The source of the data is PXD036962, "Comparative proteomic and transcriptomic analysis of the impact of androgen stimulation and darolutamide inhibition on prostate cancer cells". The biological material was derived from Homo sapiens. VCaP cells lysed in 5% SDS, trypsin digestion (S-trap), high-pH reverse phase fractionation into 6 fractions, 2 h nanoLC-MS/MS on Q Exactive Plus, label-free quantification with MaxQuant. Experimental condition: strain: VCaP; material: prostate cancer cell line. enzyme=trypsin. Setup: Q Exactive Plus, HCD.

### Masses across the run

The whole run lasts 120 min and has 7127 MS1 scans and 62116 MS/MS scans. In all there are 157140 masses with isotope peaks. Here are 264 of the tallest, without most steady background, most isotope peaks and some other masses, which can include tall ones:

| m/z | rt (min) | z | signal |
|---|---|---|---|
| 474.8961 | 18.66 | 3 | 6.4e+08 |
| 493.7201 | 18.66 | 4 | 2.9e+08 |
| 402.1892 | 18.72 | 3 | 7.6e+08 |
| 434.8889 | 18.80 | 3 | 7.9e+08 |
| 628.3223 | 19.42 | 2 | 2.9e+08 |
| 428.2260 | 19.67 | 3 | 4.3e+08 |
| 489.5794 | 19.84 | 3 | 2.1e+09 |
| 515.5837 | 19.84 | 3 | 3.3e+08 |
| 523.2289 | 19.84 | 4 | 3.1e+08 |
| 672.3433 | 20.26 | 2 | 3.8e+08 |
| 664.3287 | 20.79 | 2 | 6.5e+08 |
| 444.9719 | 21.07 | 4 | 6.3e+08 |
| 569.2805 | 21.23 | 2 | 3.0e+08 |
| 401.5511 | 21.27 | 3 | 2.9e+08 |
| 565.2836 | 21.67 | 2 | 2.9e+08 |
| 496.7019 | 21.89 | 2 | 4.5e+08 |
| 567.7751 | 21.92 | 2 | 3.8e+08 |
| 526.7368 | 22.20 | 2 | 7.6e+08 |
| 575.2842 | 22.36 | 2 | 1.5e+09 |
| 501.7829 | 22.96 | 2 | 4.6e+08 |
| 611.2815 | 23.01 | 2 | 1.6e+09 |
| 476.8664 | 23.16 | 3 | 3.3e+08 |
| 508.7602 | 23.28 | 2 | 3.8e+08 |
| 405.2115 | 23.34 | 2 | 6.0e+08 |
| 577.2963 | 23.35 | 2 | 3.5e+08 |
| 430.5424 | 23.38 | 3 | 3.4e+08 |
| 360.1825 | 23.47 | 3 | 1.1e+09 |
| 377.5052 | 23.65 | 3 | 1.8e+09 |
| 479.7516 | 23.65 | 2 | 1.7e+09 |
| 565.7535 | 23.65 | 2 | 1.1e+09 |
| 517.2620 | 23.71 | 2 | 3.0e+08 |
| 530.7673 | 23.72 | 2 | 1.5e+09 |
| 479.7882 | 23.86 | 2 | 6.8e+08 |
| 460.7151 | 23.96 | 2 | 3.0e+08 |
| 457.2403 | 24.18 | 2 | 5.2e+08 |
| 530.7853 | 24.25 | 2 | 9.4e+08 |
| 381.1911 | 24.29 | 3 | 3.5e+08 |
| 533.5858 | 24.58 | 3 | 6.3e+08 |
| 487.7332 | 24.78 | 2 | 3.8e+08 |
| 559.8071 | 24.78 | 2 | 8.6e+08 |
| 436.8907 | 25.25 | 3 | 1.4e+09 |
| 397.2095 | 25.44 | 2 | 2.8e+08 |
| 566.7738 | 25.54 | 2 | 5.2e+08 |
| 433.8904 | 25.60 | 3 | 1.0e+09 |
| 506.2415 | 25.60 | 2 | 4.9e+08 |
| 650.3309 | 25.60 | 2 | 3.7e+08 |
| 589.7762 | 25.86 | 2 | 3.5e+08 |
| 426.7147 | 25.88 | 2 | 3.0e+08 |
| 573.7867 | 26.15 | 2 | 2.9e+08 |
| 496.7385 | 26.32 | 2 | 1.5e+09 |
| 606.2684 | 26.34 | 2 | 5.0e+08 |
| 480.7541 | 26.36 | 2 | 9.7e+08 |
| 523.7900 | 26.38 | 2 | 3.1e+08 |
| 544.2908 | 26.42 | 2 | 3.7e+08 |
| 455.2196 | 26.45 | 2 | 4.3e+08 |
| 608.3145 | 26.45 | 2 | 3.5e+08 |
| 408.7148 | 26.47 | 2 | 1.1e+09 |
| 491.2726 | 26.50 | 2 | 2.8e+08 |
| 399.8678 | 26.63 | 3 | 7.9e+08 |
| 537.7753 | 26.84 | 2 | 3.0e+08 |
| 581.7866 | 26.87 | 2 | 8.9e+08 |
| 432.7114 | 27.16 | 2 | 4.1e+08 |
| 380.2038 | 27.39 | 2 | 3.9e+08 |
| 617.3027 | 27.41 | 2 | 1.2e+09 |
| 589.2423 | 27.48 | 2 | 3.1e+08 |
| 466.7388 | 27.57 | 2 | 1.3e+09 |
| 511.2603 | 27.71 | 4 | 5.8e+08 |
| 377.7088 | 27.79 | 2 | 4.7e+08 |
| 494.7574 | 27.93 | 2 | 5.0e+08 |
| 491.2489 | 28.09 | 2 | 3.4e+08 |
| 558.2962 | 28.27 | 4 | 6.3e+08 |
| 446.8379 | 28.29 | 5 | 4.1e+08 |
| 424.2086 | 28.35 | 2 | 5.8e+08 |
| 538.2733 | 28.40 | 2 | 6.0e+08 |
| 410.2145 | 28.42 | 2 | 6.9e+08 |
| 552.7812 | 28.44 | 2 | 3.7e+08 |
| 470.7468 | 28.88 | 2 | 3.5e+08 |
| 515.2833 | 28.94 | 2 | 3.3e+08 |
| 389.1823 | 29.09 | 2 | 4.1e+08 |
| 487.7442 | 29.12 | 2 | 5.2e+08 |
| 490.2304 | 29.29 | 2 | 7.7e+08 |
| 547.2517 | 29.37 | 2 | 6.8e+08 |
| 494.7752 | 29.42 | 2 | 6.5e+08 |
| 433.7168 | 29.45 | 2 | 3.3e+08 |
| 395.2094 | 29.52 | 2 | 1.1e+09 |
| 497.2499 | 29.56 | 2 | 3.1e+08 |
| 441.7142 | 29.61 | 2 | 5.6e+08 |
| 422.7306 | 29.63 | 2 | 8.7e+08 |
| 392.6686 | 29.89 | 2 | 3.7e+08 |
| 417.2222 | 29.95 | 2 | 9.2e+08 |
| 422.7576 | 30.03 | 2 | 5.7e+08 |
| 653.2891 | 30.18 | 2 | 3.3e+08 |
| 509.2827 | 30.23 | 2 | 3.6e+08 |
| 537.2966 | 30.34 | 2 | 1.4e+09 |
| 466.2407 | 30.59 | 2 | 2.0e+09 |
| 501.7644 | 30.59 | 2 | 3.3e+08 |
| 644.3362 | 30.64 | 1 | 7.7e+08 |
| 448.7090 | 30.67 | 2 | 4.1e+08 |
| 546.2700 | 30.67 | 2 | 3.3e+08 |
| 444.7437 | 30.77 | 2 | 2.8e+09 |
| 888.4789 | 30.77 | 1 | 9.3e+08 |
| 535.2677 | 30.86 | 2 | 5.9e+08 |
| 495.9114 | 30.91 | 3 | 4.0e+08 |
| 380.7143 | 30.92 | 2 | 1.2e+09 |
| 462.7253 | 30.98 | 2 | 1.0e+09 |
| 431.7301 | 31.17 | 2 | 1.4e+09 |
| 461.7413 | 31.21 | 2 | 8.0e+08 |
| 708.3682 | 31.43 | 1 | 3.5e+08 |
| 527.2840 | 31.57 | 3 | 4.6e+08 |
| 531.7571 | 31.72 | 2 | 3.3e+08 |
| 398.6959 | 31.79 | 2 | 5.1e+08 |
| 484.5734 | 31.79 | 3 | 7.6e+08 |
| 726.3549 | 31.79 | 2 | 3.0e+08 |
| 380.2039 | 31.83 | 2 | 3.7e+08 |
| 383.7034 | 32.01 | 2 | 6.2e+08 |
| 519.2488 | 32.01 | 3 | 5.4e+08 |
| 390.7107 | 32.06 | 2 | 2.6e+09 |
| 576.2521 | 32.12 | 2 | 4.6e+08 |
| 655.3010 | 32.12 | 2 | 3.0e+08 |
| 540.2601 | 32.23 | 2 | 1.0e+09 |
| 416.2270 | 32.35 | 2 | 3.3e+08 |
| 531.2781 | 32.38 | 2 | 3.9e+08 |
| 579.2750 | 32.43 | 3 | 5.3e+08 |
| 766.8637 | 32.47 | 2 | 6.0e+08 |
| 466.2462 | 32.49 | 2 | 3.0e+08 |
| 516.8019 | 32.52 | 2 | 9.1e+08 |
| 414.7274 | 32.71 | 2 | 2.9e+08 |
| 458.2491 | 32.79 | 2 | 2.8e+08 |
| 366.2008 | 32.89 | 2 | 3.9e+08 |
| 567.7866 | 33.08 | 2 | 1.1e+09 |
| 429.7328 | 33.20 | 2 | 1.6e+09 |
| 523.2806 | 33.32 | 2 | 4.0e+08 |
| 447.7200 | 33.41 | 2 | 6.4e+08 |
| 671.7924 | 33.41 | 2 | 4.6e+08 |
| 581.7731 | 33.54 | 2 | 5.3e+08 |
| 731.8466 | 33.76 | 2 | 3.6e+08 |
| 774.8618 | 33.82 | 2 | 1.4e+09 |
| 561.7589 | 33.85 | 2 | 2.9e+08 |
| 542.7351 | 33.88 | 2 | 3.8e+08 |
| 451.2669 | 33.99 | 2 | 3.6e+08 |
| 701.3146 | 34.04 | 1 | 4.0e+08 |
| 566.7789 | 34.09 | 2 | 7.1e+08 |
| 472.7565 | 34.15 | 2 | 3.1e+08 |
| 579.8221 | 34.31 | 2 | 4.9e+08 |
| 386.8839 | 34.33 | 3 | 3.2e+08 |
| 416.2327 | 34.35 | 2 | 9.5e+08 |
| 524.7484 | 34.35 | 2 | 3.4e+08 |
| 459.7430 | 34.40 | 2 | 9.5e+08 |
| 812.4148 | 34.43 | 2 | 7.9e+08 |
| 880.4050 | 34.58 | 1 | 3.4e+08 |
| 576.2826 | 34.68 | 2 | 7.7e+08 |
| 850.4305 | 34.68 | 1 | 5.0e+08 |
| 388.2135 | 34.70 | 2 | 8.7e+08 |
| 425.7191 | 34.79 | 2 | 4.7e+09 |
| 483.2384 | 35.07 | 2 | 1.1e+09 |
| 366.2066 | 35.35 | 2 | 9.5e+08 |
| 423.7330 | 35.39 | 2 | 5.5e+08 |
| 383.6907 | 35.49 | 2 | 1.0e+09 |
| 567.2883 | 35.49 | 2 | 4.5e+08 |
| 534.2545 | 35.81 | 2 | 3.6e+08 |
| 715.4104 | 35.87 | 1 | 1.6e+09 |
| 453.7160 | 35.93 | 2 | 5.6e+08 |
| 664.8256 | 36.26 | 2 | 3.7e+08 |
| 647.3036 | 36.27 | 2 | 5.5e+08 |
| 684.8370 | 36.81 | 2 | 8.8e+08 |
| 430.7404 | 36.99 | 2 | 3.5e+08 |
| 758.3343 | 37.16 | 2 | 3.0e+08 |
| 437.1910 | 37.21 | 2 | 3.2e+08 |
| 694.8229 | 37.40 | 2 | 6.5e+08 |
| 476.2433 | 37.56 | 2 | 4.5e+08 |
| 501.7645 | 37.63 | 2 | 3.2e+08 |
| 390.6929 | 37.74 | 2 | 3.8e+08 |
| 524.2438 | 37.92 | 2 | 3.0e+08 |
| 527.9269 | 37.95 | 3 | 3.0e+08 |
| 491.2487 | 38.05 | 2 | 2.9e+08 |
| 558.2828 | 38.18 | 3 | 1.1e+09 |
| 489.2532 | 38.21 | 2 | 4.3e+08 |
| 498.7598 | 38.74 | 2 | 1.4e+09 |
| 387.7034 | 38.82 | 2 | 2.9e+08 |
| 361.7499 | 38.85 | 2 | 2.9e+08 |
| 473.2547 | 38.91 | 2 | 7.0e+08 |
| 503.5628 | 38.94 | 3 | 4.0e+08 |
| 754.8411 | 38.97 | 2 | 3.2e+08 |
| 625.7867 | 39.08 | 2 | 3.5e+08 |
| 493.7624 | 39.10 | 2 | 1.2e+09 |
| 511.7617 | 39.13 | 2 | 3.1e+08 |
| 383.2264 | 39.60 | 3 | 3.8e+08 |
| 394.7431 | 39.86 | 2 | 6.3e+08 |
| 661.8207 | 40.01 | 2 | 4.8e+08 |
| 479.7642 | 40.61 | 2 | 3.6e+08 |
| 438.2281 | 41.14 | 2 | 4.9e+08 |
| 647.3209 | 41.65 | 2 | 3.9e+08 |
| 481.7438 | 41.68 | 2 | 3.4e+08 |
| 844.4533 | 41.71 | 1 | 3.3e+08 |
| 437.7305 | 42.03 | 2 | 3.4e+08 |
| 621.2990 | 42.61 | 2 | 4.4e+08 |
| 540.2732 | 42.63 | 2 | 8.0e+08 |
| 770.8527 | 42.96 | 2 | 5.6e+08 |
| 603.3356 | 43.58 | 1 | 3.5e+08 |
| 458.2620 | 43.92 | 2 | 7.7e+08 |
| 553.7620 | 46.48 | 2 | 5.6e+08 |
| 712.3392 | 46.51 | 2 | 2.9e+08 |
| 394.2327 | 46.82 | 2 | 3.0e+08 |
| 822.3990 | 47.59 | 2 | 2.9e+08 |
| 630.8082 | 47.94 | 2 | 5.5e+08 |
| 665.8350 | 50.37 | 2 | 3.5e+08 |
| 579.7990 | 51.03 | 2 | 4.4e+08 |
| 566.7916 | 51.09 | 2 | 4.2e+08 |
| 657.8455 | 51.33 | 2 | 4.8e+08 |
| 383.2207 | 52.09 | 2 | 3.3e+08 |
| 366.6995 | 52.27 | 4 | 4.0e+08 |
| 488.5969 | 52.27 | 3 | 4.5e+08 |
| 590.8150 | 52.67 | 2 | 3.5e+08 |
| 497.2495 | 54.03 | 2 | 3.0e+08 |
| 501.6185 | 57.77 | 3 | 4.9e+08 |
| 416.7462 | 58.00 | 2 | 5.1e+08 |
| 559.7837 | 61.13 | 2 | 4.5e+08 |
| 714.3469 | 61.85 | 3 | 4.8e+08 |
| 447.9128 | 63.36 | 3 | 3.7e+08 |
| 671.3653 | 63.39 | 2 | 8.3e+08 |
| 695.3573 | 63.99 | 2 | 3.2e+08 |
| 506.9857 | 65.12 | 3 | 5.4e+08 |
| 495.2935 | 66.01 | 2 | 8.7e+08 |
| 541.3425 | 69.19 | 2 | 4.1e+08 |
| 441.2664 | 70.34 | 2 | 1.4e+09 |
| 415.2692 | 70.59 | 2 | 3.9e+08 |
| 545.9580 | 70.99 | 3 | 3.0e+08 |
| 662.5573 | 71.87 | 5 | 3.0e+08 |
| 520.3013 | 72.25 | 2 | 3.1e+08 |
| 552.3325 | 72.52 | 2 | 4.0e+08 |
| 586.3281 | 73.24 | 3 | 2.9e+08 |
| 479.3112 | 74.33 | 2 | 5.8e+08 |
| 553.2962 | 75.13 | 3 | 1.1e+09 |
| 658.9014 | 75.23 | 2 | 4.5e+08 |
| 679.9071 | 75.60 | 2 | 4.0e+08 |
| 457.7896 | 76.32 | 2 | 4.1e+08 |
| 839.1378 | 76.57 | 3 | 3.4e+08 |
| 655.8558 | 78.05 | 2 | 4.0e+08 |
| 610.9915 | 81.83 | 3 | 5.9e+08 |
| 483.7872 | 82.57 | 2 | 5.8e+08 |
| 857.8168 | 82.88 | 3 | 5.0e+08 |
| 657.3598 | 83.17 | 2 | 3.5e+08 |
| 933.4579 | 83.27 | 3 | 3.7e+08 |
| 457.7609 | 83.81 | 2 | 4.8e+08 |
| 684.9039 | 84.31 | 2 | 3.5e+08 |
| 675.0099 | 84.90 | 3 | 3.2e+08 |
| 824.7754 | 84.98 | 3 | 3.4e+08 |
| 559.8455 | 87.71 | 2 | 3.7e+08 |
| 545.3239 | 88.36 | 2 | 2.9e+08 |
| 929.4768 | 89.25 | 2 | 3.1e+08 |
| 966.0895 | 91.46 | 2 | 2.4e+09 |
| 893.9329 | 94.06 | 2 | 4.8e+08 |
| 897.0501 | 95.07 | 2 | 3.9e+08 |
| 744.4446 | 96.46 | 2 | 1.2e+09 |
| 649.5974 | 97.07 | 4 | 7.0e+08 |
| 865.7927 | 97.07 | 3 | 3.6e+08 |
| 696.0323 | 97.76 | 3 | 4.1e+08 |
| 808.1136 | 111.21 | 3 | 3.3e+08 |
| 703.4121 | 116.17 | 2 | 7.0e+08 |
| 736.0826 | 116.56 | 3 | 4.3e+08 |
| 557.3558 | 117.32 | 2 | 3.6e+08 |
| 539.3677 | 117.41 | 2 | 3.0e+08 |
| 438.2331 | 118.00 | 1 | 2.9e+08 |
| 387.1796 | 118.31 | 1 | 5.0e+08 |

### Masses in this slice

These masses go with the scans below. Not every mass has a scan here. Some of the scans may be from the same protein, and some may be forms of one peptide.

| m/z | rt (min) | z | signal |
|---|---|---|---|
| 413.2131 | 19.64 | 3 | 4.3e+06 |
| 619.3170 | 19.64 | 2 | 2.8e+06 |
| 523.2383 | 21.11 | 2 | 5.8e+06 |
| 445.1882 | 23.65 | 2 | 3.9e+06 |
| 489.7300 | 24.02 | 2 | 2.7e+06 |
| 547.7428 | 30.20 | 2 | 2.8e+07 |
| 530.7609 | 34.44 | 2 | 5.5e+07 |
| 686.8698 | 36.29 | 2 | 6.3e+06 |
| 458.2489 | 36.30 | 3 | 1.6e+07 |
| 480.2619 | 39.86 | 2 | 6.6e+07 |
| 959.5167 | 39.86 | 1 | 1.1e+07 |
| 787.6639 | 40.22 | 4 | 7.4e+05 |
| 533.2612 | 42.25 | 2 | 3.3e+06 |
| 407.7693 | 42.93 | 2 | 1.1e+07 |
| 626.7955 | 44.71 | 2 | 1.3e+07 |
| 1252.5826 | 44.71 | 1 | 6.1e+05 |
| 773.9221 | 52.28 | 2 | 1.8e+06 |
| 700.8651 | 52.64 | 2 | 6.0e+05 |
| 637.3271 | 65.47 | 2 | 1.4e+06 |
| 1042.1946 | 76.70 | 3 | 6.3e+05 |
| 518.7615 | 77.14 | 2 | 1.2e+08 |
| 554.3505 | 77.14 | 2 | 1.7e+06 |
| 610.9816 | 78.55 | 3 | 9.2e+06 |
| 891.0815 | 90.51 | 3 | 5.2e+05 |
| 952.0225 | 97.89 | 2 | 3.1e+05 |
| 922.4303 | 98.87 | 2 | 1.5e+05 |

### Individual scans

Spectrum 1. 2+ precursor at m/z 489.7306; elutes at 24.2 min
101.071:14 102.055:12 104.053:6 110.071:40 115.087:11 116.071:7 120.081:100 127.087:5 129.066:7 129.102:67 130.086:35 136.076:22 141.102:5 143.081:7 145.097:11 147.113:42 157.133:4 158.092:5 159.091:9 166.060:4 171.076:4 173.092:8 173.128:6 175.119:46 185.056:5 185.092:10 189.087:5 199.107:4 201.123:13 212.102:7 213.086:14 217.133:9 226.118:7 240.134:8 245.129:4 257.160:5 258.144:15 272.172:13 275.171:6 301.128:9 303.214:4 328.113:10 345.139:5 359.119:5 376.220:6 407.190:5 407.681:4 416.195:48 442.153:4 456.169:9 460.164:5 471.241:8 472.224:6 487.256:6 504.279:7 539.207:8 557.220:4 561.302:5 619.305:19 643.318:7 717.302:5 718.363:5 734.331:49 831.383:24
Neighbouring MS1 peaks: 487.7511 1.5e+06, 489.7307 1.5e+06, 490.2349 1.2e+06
Potential peptides: {"FPDDQTQK": 0.99}
Source protein: Golgin subfamily A member 4 (GOLGA4, Q13439)
Explained peaks: 101.071 [Q immonium]; 120.081 [F immonium]; 129.102 [y1-H2O]; 130.086 [y1-NH3]; 147.113 [y1]; 185.092 [PD-CO internal]; 213.086 [PD internal]; 217.133 [a2]; 245.129 [b2]; 257.160 [y2-H2O]; 258.144 [y2-NH3]; 275.171 [y2]; 328.113 [PDD internal]; 345.139 [DQT internal]; 359.119 [DDQ internal]; 376.220 [y3]; 407.190 [y7-H2O(2+)]; 407.681 [y7-NH3(2+)]; 416.195 [y7(2+)]; 456.169 [PDDQ internal]; 460.164 [DDQT internal]; 487.256 [y4-NH3]; 504.279 [y4]; 557.220 [PDDQT internal]; 619.305 [y5]; 717.302 [y6-NH3]; 734.331 [y6]; 831.383 [y7]

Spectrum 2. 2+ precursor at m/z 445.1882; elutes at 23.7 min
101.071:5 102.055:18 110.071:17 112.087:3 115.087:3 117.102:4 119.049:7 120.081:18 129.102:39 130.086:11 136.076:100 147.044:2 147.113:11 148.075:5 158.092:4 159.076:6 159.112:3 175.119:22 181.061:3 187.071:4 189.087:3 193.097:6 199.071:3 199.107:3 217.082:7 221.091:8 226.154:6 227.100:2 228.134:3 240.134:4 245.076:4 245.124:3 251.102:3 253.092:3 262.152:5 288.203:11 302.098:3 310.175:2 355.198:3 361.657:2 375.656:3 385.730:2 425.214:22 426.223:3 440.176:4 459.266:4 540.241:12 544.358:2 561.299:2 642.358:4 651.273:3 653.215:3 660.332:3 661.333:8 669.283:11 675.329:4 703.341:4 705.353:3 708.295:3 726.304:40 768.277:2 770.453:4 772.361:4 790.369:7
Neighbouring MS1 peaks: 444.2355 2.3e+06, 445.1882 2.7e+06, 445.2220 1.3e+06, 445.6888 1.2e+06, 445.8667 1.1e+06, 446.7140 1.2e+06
Potential peptides: {"YGEDYSR": 0.99}
Source protein: Epsin-3 (EPN3, Q9H201)
Explained peaks: 102.055 [E immonium]; 112.087 [R-NH3 immonium]; 136.076 [Y immonium]; 158.092 [y1-NH3]; 159.076 [GE-CO internal]; 175.119 [y1]; 187.071 [GE internal]; 193.097 [a2]; 217.082 [ED-CO internal]; 221.091 [b2]; 245.076 [ED internal]; 245.124 [y2-NH3]; 251.102 [YS internal]; 262.152 [y2]; 302.098 [GED internal]; 425.214 [y3]; 540.241 [y4]; 651.273 [y5-H2O]; 669.283 [y5]; 708.295 [y6-H2O]; 726.304 [y6]

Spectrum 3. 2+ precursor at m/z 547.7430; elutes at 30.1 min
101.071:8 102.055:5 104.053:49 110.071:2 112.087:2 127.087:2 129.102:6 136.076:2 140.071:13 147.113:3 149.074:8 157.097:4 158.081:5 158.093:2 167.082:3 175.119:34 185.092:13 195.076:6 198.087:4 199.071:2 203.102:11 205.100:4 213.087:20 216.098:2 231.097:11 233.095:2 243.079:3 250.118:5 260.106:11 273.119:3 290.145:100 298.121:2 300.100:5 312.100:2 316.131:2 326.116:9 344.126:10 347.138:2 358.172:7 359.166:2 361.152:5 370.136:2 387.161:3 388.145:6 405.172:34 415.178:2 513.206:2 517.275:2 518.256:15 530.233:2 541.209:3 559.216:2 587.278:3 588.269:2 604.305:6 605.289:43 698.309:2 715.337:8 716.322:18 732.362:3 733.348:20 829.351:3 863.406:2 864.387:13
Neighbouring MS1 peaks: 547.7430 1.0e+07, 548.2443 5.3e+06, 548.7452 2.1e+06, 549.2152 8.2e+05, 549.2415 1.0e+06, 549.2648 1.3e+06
Potential peptides: {"ETMQSLN(deam)DR": 0.99}
Source protein: Keratin, type I cytoskeletal 18 (KRT18, P05783) (or a close relative)
Explained peaks: 101.071 [Q immonium]; 102.055 [a1]; 104.053 [M immonium]; 112.087 [R-NH3 immonium]; 158.093 [y1-NH3]; 175.119 [y1]; 198.087 [QS-H2O internal]; 203.102 [a2]; 205.100 [TM-CO internal]; 213.087 [b2-H2O]; 216.098 [QS internal]; 231.097 [b2]; 233.095 [TM internal]; 260.106 [MQ internal]; 273.119 [y2-NH3]; 290.145 [y2]; 344.126 [b3-H2O]; 347.138 [MQS internal]; 358.172 [y6-H2O(2+)]; 361.152 [TMQ internal]; 387.161 [y3-H2O]; 388.145 [y3-NH3]; 405.172 [y3]; 518.256 [y4]; 559.216 [b5-H2O]; 587.278 [y5-H2O]; 605.289 [y5]; 715.337 [y6-H2O]; 716.322 [y6-NH3]; 733.348 [y6]; 864.387 [y7]

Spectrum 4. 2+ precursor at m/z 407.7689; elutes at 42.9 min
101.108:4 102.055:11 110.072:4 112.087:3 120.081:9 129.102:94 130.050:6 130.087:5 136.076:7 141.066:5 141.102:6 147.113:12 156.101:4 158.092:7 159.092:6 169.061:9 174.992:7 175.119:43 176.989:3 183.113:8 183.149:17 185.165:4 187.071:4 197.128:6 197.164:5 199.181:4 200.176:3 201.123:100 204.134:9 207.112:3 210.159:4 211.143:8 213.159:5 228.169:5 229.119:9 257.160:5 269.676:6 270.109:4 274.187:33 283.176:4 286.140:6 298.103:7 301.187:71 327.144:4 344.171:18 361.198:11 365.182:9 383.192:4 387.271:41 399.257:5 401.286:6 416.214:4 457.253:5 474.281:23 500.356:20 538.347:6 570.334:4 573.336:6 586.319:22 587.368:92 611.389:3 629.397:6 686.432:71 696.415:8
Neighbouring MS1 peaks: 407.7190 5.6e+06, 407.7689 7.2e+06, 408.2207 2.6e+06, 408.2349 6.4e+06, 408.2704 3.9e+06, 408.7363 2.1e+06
Potential peptides: {"KLVRNGK": 0.99}
Source protein: Serine protease inhibitor Kazal-type 5 (SPINK5, Q9NQ38)
Explained peaks: 101.108 [a1]; 112.087 [R-NH3 immonium]; 129.102 [y1-H2O]; 130.087 [y1-NH3]; 147.113 [y1]; 204.134 [y2]; 399.257 [p-NH3(2+)]; 457.253 [y4-NH3]; 474.281 [y4]; 573.336 [y5]; 611.389 [b5]; 686.432 [y6]

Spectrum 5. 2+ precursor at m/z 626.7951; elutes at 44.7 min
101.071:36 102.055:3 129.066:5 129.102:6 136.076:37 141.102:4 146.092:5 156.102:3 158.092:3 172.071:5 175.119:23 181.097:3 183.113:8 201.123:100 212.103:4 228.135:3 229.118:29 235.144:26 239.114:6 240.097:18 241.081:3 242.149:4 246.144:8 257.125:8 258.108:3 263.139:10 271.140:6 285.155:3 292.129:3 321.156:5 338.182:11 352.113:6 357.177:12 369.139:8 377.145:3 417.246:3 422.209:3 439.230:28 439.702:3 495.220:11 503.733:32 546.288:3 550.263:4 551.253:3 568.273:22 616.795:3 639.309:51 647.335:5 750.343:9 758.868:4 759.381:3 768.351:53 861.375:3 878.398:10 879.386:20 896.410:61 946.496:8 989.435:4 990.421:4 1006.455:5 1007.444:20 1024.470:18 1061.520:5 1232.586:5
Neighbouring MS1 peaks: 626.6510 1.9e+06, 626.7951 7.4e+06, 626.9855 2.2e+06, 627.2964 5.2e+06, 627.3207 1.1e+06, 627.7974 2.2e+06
Potential peptides: {"DLQQEAETYR": 0.99}
Source protein: Golgin subfamily A member 4 (GOLGA4, Q13439)
Explained peaks: 101.071 [Q immonium]; 102.055 [E immonium]; 136.076 [Y immonium]; 158.092 [y1-NH3]; 175.119 [y1]; 201.123 [a2]; 229.118 [b2]; 240.097 [QE-H2O internal]; 242.149 [LQ internal]; 257.125 [QQ internal]; 258.108 [QE internal]; 321.156 [y2-NH3]; 338.182 [y2]; 357.177 [b3]; 439.230 [y3]; 439.702 [y7-H2O(2+)]; 503.733 [y8-H2O(2+)]; 550.263 [y4-H2O]; 568.273 [y4]; 639.309 [y5]; 750.343 [y6-H2O]; 768.351 [y6]; 878.398 [y7-H2O]; 879.386 [y7-NH3]; 896.410 [y7]; 1006.455 [y8-H2O]; 1007.444 [y8-NH3]; 1024.470 [y8]

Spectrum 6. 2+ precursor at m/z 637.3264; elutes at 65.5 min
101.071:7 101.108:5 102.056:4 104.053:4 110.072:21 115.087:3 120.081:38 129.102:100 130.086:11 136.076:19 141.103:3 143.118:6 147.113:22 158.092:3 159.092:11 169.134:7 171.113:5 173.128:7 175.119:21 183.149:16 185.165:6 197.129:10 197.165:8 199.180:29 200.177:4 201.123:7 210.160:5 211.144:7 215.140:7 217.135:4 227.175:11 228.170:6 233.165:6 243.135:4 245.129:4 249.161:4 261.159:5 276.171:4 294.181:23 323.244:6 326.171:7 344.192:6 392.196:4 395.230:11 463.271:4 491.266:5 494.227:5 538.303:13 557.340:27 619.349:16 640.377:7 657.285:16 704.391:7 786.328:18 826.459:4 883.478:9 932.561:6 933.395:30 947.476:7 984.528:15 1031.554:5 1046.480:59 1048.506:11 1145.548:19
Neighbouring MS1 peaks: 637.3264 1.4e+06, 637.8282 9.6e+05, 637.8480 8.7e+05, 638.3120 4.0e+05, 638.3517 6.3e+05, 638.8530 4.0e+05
Potential peptides: {"KVLFEYMMGR": 0.99}
Source protein: Golgin subfamily A member 4 (GOLGA4, Q13439)
Explained peaks: 101.108 [a1]; 102.056 [E immonium]; 104.053 [M immonium]; 120.081 [F immonium]; 136.076 [Y immonium]; 158.092 [y1-NH3]; 175.119 [y1]; 200.177 [a2]; 210.160 [b2-H2O]; 211.144 [b2-NH3]; 228.170 [b2]; 323.244 [b3-H2O]; 657.285 [y5]; 786.328 [y6]; 933.395 [y7]; 1046.480 [y8]; 1145.548 [y9]

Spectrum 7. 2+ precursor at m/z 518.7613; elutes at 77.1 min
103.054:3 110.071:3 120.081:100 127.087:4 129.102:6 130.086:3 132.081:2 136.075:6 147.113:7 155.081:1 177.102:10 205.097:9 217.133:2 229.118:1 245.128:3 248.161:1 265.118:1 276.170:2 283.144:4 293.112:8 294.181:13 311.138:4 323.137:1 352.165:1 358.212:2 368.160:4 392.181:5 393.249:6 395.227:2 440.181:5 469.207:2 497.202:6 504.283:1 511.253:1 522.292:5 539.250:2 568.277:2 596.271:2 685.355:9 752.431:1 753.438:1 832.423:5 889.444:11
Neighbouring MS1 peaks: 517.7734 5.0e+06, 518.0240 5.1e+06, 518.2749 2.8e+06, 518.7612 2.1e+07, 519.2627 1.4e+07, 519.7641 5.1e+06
Potential peptides: {"FGFYEVFK": 0.99}
Source protein: Solute carrier family 25 member 3 (SLC25A3, Q00325)
Explained peaks: 120.081 [F immonium]; 129.102 [y1-H2O]; 130.086 [y1-NH3]; 136.075 [Y immonium]; 147.113 [y1]; 177.102 [a2]; 205.097 [b2]; 229.118 [EV internal]; 265.118 [YE-CO internal]; 276.170 [y2-H2O]; 283.144 [FY-CO internal]; 293.112 [YE internal]; 294.181 [y2]; 311.138 [FY internal]; 352.165 [b3]; 368.160 [GFY internal]; 392.181 [YEV internal]; 393.249 [y3]; 440.181 [FYE internal]; 497.202 [GFYE internal]; 504.283 [y4-H2O]; 522.292 [y4]; 539.250 [FYEV internal]; 685.355 [y5]; 832.423 [y6]; 889.444 [y7]

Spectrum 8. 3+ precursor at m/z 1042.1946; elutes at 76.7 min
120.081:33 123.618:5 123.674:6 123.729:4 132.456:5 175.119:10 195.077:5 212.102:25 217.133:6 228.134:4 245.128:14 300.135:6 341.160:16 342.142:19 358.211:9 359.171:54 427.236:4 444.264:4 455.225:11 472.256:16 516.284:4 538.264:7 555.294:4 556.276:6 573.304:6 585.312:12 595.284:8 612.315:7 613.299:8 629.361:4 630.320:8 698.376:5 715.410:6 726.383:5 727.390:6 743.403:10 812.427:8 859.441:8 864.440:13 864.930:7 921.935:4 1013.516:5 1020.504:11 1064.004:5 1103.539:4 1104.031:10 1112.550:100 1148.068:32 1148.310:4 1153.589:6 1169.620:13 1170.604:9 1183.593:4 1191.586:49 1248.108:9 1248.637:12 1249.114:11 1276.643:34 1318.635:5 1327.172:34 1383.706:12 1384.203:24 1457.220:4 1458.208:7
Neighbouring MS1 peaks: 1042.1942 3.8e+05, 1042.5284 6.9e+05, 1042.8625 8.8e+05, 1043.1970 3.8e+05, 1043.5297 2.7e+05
Potential peptides: {"NPFLTGLSAPSPTNPFGAGEPGRPTLNQMR": 0.90}
Source protein: Epsin-3 (EPN3, Q9H201)
Explained peaks: 120.081 [F immonium]; 175.119 [y1]; 195.077 [b2-NH3]; 212.102 [b2]; 217.133 [PF-CO internal]; 228.134 [LN internal]; 245.128 [PF internal]; 341.160 [b3-H2O]; 342.142 [b3-NH3]; 358.211 [PFL internal]; 359.171 [b3]; 444.264 [a4]; 455.225 [b4-NH3]; 472.256 [b4]; 516.284 [PFLTG internal]; 555.294 [b5-H2O]; 556.276 [b5-NH3]; 573.304 [b5]; 585.312 [y10(2+)]; 612.315 [b6-H2O]; 613.299 [b6-NH3]; 629.361 [PFLTGL internal]; 630.320 [b6]; 715.410 [a7]; 726.383 [b7-NH3]; 743.403 [b7]; 812.427 [b8-H2O]; 859.441 [y7]; 864.440 [y16(2+)]; 1020.504 [y19(2+)]; 1064.004 [y20(2+)]; 1103.539 [y21-H2O(2+)]; 1104.031 [y21-NH3(2+)]; 1112.550 [y21(2+)]; 1148.068 [y22(2+)]; 1169.620 [y10]; 1191.586 [y23(2+)]; 1248.108 [y24(2+)]; 1276.643 [y25(2+)]; 1318.635 [y26-NH3(2+)]; 1327.172 [y26(2+)]; 1383.706 [y27(2+)]; 1384.203 [y27(2+) 13C]; 1457.220 [y28(2+)]

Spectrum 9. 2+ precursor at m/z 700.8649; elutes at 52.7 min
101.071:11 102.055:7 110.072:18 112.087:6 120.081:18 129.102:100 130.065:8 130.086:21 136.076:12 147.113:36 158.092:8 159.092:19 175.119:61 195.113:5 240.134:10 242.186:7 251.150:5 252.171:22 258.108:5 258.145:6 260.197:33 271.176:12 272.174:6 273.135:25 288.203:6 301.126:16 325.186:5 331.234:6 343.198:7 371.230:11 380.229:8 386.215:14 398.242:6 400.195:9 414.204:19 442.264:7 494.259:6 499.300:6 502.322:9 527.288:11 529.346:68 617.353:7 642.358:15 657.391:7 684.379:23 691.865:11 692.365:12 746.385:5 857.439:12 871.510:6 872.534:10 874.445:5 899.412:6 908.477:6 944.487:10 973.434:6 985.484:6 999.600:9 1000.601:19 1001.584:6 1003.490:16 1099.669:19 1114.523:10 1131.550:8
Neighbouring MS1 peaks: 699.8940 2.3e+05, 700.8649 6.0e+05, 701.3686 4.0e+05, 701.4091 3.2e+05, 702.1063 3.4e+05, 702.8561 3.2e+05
Potential peptides: {"(fo)-IKQEQEDLELK": 0.90}
Source protein: Golgin subfamily A member 4 (GOLGA4, Q13439)
Explained peaks: 101.071 [Q immonium]; 102.055 [E immonium]; 129.102 [y1-H2O]; 130.086 [y1-NH3]; 147.113 [y1]; 242.186 [a2]; 252.171 [b2-H2O]; 260.197 [y2]; 371.230 [y3-H2O]; 380.229 [b3-H2O]; 398.242 [b3]; 502.322 [y4]; 527.288 [b4]; 617.353 [y5]; 691.865 [p-H2O(2+)]; 692.365 [p-NH3(2+)]; 746.385 [y6]; 857.439 [y7-NH3]; 874.445 [y7]; 899.412 [b7]; 985.484 [y8-H2O]; 1003.490 [y8]; 1114.523 [y9-NH3]; 1131.550 [y9]

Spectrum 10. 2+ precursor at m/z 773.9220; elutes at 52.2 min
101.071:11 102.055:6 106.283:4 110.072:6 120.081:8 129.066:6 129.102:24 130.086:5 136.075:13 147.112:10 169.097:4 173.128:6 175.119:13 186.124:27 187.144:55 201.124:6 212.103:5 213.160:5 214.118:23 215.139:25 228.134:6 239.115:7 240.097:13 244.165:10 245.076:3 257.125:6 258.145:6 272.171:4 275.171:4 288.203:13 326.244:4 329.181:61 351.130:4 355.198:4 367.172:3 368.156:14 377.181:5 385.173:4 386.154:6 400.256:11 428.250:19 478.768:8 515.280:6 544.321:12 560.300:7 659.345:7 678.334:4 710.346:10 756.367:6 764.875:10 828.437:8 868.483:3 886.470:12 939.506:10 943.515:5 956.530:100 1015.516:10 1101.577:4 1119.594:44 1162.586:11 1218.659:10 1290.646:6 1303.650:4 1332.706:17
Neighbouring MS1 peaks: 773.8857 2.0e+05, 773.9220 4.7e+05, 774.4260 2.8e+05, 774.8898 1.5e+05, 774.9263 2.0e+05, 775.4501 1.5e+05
Potential peptides: {"TINVYPNFRPTPK": 0.99}
Source protein: NADH dehydrogenase [ubiquinone] 1 beta subcomplex subunit 4 (NDUFB4, O95168)
Explained peaks: 120.081 [F immonium]; 129.102 [y1-H2O]; 130.086 [y1-NH3]; 136.075 [Y immonium]; 147.112 [y1]; 186.124 [NV-CO internal]; 187.144 [a2]; 212.103 [PN internal]; 214.118 [NV internal]; 215.139 [b2]; 228.134 [IN internal]; 244.165 [y2]; 329.181 [b3]; 377.181 [NVY internal]; 400.256 [a4]; 428.250 [b4]; 478.768 [y8(2+)]; 560.300 [y9(2+)]; 939.506 [y8-NH3]; 956.530 [y8]; 1101.577 [y9-H2O]; 1119.594 [y9]; 1218.659 [y10]; 1332.706 [y11]

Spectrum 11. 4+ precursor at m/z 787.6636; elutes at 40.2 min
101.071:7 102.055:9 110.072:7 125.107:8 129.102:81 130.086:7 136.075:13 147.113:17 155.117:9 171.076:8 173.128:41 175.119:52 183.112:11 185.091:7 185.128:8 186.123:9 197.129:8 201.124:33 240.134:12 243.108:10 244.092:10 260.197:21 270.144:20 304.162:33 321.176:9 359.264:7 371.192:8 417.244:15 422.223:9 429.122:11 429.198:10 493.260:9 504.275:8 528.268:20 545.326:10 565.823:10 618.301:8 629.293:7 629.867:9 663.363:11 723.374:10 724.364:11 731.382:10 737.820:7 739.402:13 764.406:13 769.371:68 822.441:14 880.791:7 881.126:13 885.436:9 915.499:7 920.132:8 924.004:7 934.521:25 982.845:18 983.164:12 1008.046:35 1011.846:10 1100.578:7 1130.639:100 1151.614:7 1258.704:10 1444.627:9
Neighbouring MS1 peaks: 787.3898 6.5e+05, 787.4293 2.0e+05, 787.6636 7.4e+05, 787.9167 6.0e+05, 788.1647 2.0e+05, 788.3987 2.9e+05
Potential peptides: {"LSSTTQNNTGKPATSSANQKPVGLTGLATSSK isolated at M+1": 0.75, "LSSTTQNN(deam)TGKPATSSANQKPVGLTGLATSSK": 0.05, "LSSTTQN(deam)NTGKPATSSANQKPVGLTGLATSSK": 0.05, "something unlisted": 0.15}
Source protein: Integrator complex subunit 12 (INTS12, Q96CB8)
Explained peaks for the first candidate: 101.071 [Q immonium]; 129.102 [y1-H2O]; 130.086 [y1-NH3]; 147.113 [y1]; 173.128 [a2]; 183.112 [b2-H2O]; 185.128 [LA internal]; 186.123 [GK internal]; 197.129 [PV internal]; 201.124 [b2]; 243.108 [QN internal]; 270.144 [b3-H2O]; 321.176 [y3]; 371.192 [b4-H2O]; 422.223 [y4]; 493.260 [y5]; 565.823 [y12(2+)]; 618.301 [b6]; 629.867 [y13(2+)]; 663.363 [y7]; 764.406 [y8]; 915.499 [y19-NH3(2+)]; 920.132 [y28(3+)]; 924.004 [y19(2+)]; 934.521 [y10]; 982.845 [y30(3+)]; 1008.046 [y21(2+)]; 1011.846 [y31(3+)]; 1130.639 [y12]

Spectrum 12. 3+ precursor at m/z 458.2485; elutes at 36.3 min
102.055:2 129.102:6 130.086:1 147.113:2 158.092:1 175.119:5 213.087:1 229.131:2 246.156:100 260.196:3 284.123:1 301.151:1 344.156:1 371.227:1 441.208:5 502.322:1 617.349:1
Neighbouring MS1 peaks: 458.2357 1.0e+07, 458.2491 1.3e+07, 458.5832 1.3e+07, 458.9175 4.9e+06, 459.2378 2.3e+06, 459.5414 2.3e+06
Compared with scan 9, this peptide measures about 27.99 Da lighter. The peaks in common include that scan's y1, y2, y4 and y5.
Potential peptides: {"IKQEQEDLELK": 0.90}
Source protein: Golgin subfamily A member 4 (GOLGA4, Q13439)
Explained peaks: 102.055 [E immonium]; 129.102 [y1-H2O]; 130.086 [y1-NH3]; 147.113 [y1]; 260.196 [y2]; 371.227 [y3-H2O]; 502.322 [y4]; 617.349 [y5]

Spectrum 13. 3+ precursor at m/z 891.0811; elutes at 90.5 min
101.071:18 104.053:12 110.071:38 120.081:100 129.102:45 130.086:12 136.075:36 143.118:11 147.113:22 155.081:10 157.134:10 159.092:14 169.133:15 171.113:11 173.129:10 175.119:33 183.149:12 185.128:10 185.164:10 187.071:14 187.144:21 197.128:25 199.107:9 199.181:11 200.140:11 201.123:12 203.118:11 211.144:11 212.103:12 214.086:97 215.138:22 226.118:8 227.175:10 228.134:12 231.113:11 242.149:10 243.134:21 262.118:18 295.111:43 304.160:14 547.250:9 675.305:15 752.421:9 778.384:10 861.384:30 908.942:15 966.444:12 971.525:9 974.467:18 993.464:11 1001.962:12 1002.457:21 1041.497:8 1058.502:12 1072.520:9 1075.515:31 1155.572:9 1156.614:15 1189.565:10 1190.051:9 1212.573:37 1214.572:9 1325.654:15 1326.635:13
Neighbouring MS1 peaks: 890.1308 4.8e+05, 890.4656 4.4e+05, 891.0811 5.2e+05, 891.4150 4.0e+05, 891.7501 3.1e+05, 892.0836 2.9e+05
Potential peptides: {"FM(ox)FNIADGGFTELHTLWQNEER": 0.99}
Source protein: Chromodomain-helicase-DNA-binding protein 3 (CHD3, Q12873) (or a close relative)
Explained peaks: 101.071 [Q immonium]; 104.053 [M immonium]; 110.071 [H immonium]; 120.081 [F immonium]; 157.134 [IA-CO internal]; 159.092 [W immonium]; 175.119 [y1]; 185.128 [IA internal]; 187.071 [AD internal]; 187.144 [TL-CO internal]; 197.128 [TL-H2O internal]; 200.140 [NI-CO internal]; 215.138 [TL internal]; 228.134 [NI internal]; 231.113 [b2-CH4SO]; 243.134 [EL internal]; 262.118 [FN internal]; 295.111 [b2]; 304.160 [y2]; 547.250 [y4]; 675.305 [y5]; 778.384 [y12(2+)]; 861.384 [y6]; 908.942 [y15(2+)]; 966.444 [y16(2+)]; 974.467 [y7]; 993.464 [y17-NH3(2+)]; 1001.962 [y17(2+)]; 1002.457 [y17(2+) 13C]; 1058.502 [y18(2+)]; 1075.515 [y8]; 1212.573 [y9]; 1325.654 [y10]

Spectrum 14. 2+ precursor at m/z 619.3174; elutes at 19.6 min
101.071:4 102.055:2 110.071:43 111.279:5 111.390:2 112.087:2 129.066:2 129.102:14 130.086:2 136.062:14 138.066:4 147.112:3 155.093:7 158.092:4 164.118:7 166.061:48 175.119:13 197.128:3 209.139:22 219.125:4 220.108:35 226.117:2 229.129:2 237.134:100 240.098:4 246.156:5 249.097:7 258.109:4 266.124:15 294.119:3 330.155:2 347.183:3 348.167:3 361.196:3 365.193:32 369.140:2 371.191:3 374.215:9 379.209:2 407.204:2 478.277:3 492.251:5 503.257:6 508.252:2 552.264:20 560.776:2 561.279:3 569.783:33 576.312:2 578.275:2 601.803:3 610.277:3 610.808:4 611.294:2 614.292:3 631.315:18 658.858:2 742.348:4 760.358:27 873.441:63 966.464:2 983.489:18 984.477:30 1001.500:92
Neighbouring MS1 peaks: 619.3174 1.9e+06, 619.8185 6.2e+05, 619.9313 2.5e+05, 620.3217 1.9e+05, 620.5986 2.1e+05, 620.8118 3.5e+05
Potential peptides: {"VHQLEQEQAR": 0.99}
Source protein: BSD domain-containing protein 1 (BSDC1, Q9NW68)
Explained peaks: 101.071 [Q immonium]; 102.055 [E immonium]; 110.071 [H immonium]; 112.087 [R-NH3 immonium]; 158.092 [y1-NH3]; 175.119 [y1]; 209.139 [a2]; 219.125 [b2-H2O]; 229.129 [y2-NH3]; 237.134 [b2]; 240.098 [EQ-H2O internal]; 246.156 [y2]; 258.109 [EQ internal]; 266.124 [HQ internal]; 347.183 [b3-H2O]; 348.167 [b3-NH3]; 365.193 [b3]; 371.191 [QLE internal]; 374.215 [y3]; 379.209 [HQL internal]; 478.277 [b4]; 492.251 [y8-H2O(2+)]; 503.257 [y4]; 508.252 [HQLE internal]; 560.776 [y9-H2O(2+)]; 561.279 [y9-H2O(2+) 13C]; 569.783 [y9(2+)]; 610.808 [p-NH3(2+)]; 614.292 [y5-NH3]; 631.315 [y5]; 742.348 [y6-H2O]; 760.358 [y6]; 873.441 [y7]; 983.489 [y8-H2O]; 984.477 [y8-NH3]; 1001.500 [y8]

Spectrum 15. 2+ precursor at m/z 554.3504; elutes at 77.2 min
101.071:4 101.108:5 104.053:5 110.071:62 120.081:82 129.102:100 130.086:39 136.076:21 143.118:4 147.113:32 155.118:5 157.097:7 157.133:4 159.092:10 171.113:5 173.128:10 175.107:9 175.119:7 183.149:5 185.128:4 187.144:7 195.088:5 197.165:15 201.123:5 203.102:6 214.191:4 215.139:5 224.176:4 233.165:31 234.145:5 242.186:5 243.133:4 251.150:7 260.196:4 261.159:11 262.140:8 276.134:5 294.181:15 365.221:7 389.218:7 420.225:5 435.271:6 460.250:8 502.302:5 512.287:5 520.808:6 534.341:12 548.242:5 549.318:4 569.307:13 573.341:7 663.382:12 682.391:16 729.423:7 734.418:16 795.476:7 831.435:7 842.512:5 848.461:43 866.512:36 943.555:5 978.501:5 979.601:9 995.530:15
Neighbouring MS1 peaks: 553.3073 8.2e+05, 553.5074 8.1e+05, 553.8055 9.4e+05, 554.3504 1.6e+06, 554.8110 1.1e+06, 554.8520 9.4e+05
Potential peptides: {"KIAILGFAFK": 0.99}
Source protein: UDP-glucose 6-dehydrogenase (UGDH, O60701)
Explained peaks: 101.108 [a1]; 120.081 [F immonium]; 129.102 [y1-H2O]; 130.086 [y1-NH3]; 147.113 [y1]; 214.191 [a2]; 224.176 [b2-H2O]; 242.186 [b2]; 276.134 [GFA internal]; 294.181 [y2]; 365.221 [y3]; 389.218 [LGFA internal]; 512.287 [y4]; 569.307 [y5]; 682.391 [y6]; 795.476 [y7]; 866.512 [y8]; 979.601 [y9]

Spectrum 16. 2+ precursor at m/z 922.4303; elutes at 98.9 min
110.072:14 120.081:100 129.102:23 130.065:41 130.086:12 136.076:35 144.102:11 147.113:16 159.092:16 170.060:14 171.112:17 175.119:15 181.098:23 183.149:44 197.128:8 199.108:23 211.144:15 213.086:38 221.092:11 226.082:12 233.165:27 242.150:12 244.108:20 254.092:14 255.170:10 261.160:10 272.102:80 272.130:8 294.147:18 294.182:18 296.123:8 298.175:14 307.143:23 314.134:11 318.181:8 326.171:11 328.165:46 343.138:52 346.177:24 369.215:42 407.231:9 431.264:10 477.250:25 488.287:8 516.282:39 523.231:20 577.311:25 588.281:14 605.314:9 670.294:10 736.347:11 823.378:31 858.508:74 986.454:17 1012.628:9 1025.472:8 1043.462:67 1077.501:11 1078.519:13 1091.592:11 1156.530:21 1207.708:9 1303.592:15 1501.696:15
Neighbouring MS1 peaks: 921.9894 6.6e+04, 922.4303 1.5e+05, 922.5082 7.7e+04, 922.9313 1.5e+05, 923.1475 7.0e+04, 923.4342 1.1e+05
Potential peptides: {"(fo)-GWAPTFLGYSMQGLC(cam)K": 0.85, "something unlisted": 0.15}
Source protein: Solute carrier family 25 member 3 (SLC25A3, Q00325)
Explained peaks: 120.081 [F immonium]; 129.102 [y1-H2O]; 130.086 [y1-NH3]; 136.076 [Y immonium]; 147.113 [y1]; 159.092 [W immonium]; 171.112 [LG internal]; 181.098 [PT-H2O internal]; 199.108 [PT internal]; 221.092 [GY internal]; 233.165 [FL-CO internal]; 244.108 [a2]; 254.092 [b2-H2O]; 261.160 [FL internal]; 272.102 [b2]; 307.143 [y2]; 318.181 [FLG internal]; 328.165 [PTF-H2O internal]; 343.138 [b3]; 346.177 [PTF internal]; 477.250 [y4]; 516.282 [PTFLG internal]; 523.231 [b5-H2O]; 588.281 [y5-NH3]; 605.314 [y5]; 670.294 [b6-H2O]; 736.347 [y6]; 823.378 [y7]; 986.454 [y8]; 1025.472 [y9-H2O]; 1043.462 [y9]; 1156.530 [y10]; 1303.592 [y11]; 1501.696 [y13]

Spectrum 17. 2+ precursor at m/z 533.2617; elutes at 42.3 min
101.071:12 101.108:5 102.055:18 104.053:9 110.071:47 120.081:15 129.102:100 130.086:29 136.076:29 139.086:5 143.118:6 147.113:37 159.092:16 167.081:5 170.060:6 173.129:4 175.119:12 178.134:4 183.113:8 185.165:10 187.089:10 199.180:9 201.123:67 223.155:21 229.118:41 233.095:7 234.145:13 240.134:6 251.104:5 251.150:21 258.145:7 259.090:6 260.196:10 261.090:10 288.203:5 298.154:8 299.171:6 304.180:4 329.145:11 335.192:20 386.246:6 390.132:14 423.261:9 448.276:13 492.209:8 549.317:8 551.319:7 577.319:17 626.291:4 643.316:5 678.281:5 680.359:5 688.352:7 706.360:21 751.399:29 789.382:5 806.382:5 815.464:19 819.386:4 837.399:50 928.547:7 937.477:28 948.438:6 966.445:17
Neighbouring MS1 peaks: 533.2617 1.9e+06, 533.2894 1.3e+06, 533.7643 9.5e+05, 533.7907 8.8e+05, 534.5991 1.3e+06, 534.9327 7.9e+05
Potential peptides: {"VEMEELTSK": 0.99}
Source protein: Golgin subfamily A member 4 (GOLGA4, Q13439)
Explained peaks: 101.108 [K immonium]; 102.055 [E immonium]; 104.053 [M immonium]; 129.102 [y1-H2O]; 130.086 [y1-NH3]; 147.113 [y1]; 201.123 [a2]; 229.118 [b2]; 234.145 [y2]; 335.192 [y3]; 390.132 [EME internal]; 448.276 [y4]; 577.319 [y5]; 688.352 [y6-H2O]; 706.360 [y6]; 819.386 [y7-H2O]; 837.399 [y7]; 948.438 [y8-H2O]; 966.445 [y8]

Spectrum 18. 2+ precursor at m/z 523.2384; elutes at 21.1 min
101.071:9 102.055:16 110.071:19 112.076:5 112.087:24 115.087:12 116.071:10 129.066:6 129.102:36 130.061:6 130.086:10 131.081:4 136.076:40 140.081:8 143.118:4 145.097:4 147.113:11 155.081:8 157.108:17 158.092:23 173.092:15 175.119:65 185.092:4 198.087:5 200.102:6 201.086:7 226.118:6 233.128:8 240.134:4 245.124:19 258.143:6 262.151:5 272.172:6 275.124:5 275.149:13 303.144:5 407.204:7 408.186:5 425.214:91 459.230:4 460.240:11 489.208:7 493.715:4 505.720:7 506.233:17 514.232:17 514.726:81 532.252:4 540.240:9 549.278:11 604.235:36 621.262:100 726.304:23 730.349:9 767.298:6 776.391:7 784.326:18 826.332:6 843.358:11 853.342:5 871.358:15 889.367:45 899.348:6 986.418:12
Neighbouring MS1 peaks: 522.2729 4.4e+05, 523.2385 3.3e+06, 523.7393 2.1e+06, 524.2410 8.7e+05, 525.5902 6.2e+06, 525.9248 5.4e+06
Compared with scan 2, this peptide measures about 156.10 Da heavier. Shared peaks include scan 2's y1, y2, y3, y4 and y6.
Potential peptides: {"RYGEDYSR": 0.99}
Source protein: Epsin-3 (EPN3, Q9H201)
Explained peaks: 102.055 [E immonium]; 112.087 [R-NH3 immonium]; 136.076 [Y immonium]; 157.108 [y1-H2O]; 158.092 [y1-NH3]; 175.119 [y1]; 245.124 [y2-NH3]; 262.151 [y2]; 303.144 [b2-NH3]; 407.204 [y3-H2O]; 408.186 [y3-NH3]; 425.214 [y3]; 489.208 [b4-NH3]; 506.233 [b4]; 514.232 [p-H2O(2+)]; 514.726 [p-NH3(2+)]; 540.240 [y4]; 604.235 [b5-NH3]; 621.262 [b5]; 726.304 [y6]; 767.298 [b6-NH3]; 784.326 [b6]; 843.358 [a7]; 853.342 [b7-H2O]; 871.358 [b7]; 889.367 [y7]

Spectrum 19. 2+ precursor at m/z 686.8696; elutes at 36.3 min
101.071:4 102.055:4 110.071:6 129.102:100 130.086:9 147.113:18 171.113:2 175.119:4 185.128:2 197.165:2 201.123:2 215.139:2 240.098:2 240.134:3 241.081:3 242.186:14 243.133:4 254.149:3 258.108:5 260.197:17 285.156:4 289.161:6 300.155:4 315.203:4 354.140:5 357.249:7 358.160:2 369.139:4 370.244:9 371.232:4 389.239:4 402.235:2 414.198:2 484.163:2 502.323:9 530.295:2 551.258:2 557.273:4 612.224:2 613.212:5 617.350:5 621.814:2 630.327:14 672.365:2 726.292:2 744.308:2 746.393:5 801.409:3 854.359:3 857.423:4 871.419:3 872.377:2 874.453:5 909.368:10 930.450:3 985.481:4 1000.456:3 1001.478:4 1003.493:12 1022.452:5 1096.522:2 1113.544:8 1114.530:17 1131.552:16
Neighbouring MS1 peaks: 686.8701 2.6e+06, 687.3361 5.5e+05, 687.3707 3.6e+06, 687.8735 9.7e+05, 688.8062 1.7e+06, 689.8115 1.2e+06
Same neutral mass as scan 12, in a different charge state and at about the same time. Recurring here: scan 12's y1, y2, y4 and y5.
Potential peptides: {"IKQEQEDLELK": 0.99}
Source protein: Golgin subfamily A member 4 (GOLGA4, Q13439)
Explained peaks: 101.071 [Q immonium]; 102.055 [E immonium]; 129.102 [y1-H2O]; 130.086 [y1-NH3]; 147.113 [y1]; 215.139 [LE-CO internal]; 240.098 [QE-H2O internal]; 242.186 [b2]; 243.133 [LE internal]; 258.108 [QE internal]; 260.197 [y2]; 358.160 [EDL internal]; 370.244 [b3]; 371.232 [y3-H2O]; 389.239 [y3]; 502.323 [y4]; 557.273 [b9(2+)]; 617.350 [y5]; 621.814 [y10-NH3(2+)]; 630.327 [y10(2+)]; 746.393 [y6]; 857.423 [y7-NH3]; 871.419 [b7]; 874.453 [y7]; 985.481 [y8-H2O]; 1003.493 [y8]; 1096.522 [b9-NH3]; 1113.544 [b9]; 1114.530 [y9-NH3]; 1131.552 [y9]
Probable co-eluting peptide: GDVTAEEAAGASPAK/2 at m/z 687.33, with 315.203 [y3]; 402.235 [y4]; 530.295 [y6]; 672.365 [y8]; 801.409 [y9]; 930.450 [y10]

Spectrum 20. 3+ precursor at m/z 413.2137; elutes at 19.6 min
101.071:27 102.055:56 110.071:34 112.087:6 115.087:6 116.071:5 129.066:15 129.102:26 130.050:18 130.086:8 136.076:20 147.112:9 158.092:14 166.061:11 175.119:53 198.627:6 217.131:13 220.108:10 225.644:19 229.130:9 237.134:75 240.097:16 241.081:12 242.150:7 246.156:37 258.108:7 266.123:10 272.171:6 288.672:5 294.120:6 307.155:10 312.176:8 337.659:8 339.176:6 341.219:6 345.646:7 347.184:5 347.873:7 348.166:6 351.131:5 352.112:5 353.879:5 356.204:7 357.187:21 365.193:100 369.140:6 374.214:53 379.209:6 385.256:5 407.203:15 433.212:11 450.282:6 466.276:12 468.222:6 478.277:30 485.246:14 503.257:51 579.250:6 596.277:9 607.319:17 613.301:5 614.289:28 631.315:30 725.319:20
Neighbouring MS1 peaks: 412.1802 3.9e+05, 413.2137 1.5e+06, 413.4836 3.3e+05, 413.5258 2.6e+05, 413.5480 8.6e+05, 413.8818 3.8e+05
Same neutral mass as scan 14, in a different charge state and at about the same time. The peaks in common include scan 14's b2, b3, b4, y1, y2, y3, y4 and y5.
Potential peptides: {"VHQLEQEQAR": 0.99}
Source protein: BSD domain-containing protein 1 (BSDC1, Q9NW68)
Explained peaks: 101.071 [Q immonium]; 102.055 [E immonium]; 110.071 [H immonium]; 112.087 [R-NH3 immonium]; 158.092 [y1-NH3]; 175.119 [y1]; 229.130 [y2-NH3]; 237.134 [b2]; 240.097 [EQ-H2O internal]; 242.150 [QL internal]; 246.156 [y2]; 258.108 [EQ internal]; 266.123 [HQ internal]; 307.155 [y5-H2O(2+)]; 347.184 [b3-H2O]; 348.166 [b3-NH3]; 356.204 [y3-H2O]; 357.187 [y3-NH3]; 365.193 [b3]; 374.214 [y3]; 379.209 [HQL internal]; 450.282 [a4]; 478.277 [b4]; 485.246 [y4-H2O]; 503.257 [y4]; 607.319 [b5]; 613.301 [y5-H2O]; 614.289 [y5-NH3]; 631.315 [y5]

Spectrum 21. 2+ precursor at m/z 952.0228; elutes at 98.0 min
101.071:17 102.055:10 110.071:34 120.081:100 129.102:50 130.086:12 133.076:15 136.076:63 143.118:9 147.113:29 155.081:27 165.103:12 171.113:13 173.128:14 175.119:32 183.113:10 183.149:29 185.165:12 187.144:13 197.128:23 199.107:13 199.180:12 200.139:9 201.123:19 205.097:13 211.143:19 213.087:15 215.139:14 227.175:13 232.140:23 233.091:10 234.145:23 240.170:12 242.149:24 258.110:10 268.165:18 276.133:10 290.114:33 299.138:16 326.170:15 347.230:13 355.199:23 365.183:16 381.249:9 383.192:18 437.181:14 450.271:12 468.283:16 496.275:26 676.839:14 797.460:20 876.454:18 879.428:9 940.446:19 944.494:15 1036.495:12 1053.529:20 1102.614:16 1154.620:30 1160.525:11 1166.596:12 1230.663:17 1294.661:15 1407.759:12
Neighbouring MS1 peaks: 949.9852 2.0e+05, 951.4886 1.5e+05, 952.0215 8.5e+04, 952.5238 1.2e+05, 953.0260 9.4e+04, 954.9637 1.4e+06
Potential peptides: {"LDGPILQILFM(ox)NNAISK": 0.99}
Source protein: Zinc finger CCHC domain-containing protein 8 (ZCCHC8, Q6NZY4)
Explained peaks: 101.071 [Q immonium]; 120.081 [F immonium]; 129.102 [y1-H2O]; 130.086 [y1-NH3]; 147.113 [y1]; 201.123 [a2]; 234.145 [y2]; 268.165 [GPI internal]; 347.230 [y3]; 355.199 [a4]; 365.183 [b4-H2O]; 381.249 [GPIL internal]; 383.192 [b4]; 468.283 [a5]; 496.275 [b5]; 876.454 [y8-CH4SO]; 940.446 [y8]; 1036.495 [y9-NH3]; 1053.529 [y9]; 1294.661 [y11]; 1407.759 [y12]

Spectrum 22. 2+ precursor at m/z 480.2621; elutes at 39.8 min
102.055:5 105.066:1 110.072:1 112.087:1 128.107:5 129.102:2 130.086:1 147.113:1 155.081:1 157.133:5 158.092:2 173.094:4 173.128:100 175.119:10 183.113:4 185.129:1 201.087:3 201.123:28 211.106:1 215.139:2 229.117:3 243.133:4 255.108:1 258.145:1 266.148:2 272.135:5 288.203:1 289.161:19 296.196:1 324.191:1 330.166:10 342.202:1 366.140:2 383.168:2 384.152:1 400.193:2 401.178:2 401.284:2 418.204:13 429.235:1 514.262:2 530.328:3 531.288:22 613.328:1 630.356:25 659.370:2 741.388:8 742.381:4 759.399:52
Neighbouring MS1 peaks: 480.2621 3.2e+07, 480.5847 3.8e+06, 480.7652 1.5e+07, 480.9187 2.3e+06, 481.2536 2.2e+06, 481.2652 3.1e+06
Potential peptides: {"SIEVIENR": 0.99}
Source protein: Nuclear autoantigenic sperm protein (NASP, P49321)
Explained peaks: 102.055 [E immonium]; 112.087 [R-NH3 immonium]; 158.092 [y1-NH3]; 173.128 [a2]; 175.119 [y1]; 183.113 [b2-H2O]; 201.123 [b2]; 211.106 [EV-H2O internal]; 215.139 [IE-CO internal]; 229.117 [EV internal]; 243.133 [IE internal]; 266.148 [y4(2+)]; 272.135 [y2-NH3]; 289.161 [y2]; 324.191 [IEV-H2O internal]; 330.166 [b3]; 342.202 [IEV internal]; 400.193 [y3-H2O]; 401.178 [y3-NH3]; 418.204 [y3]; 429.235 [b4]; 514.262 [y4-NH3]; 531.288 [y4]; 613.328 [y5-NH3]; 630.356 [y5]; 741.388 [y6-H2O]; 759.399 [y6]

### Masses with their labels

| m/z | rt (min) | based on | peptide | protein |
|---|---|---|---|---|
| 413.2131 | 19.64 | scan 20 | VHQLEQEQAR | BSDC1 |
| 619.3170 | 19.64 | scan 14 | VHQLEQEQAR | BSDC1 |
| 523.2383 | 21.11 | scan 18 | RYGEDYSR | EPN3 |
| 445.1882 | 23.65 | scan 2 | YGEDYSR | EPN3 |
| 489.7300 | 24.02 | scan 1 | FPDDQTQK | GOLGA4 |
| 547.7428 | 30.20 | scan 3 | ETMQSLN(deam)DR | KRT18 (or a close relative) |
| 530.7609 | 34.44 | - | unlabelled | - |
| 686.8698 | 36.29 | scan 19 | IKQEQEDLELK | GOLGA4 |
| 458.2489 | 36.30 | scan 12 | IKQEQEDLELK | GOLGA4 |
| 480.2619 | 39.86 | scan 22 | SIEVIENR | NASP |
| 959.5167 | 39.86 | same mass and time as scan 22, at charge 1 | SIEVIENR | NASP |
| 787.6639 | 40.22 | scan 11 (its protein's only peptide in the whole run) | LSSTTQNNTGKPATSSANQKPVGLTGLATSSK isolated at M+1 (modification uncertain) | INTS12 (rests on one peptide) |
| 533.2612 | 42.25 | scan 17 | VEMEELTSK | GOLGA4 |
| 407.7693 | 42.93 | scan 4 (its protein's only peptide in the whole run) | KLVRNGK | SPINK5 (rests on one peptide) |
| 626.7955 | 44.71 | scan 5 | DLQQEAETYR | GOLGA4 |
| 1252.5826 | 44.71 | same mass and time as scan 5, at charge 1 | DLQQEAETYR | GOLGA4 |
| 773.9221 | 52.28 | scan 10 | TINVYPNFRPTPK | NDUFB4 |
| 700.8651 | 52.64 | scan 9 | (fo)-IKQEQEDLELK | GOLGA4 |
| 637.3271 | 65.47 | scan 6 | KVLFEYMMGR | GOLGA4 |
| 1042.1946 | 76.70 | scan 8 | NPFLTGLSAPSPTNPFGAGEPGRPTLNQMR | EPN3 |
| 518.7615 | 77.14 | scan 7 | FGFYEVFK | SLC25A3 |
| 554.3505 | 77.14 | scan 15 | KIAILGFAFK | UGDH |
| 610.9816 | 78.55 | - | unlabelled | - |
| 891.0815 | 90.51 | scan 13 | FM(ox)FNIADGGFTELHTLWQNEER | CHD3 (or a close relative) |
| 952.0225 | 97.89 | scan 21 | LDGPILQILFM(ox)NNAISK | ZCCHC8 |
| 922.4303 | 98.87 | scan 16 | (fo)-GWAPTFLGYSMQGLC(cam)K | SLC25A3 |

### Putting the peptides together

- Scans 1, 5, 6, 9, 12, 17 and 19: 5 peptides of Golgin subfamily A member 4 (GOLGA4, Q13439). These scans cover residues 557-566, 1872-1880, 1979-1989, 2180-2189 and 2204-2211 of its 2230 residues.
- Scans 2, 8 and 18: 3 peptides of Epsin-3 (EPN3, Q9H201). These scans cover residues 171-178 and 524-553 of its 632 residues.
- Scans 7 and 16: 2 peptides of Solute carrier family 25 member 3 (SLC25A3, Q00325). These scans cover residues 122-145 of its 362 residues.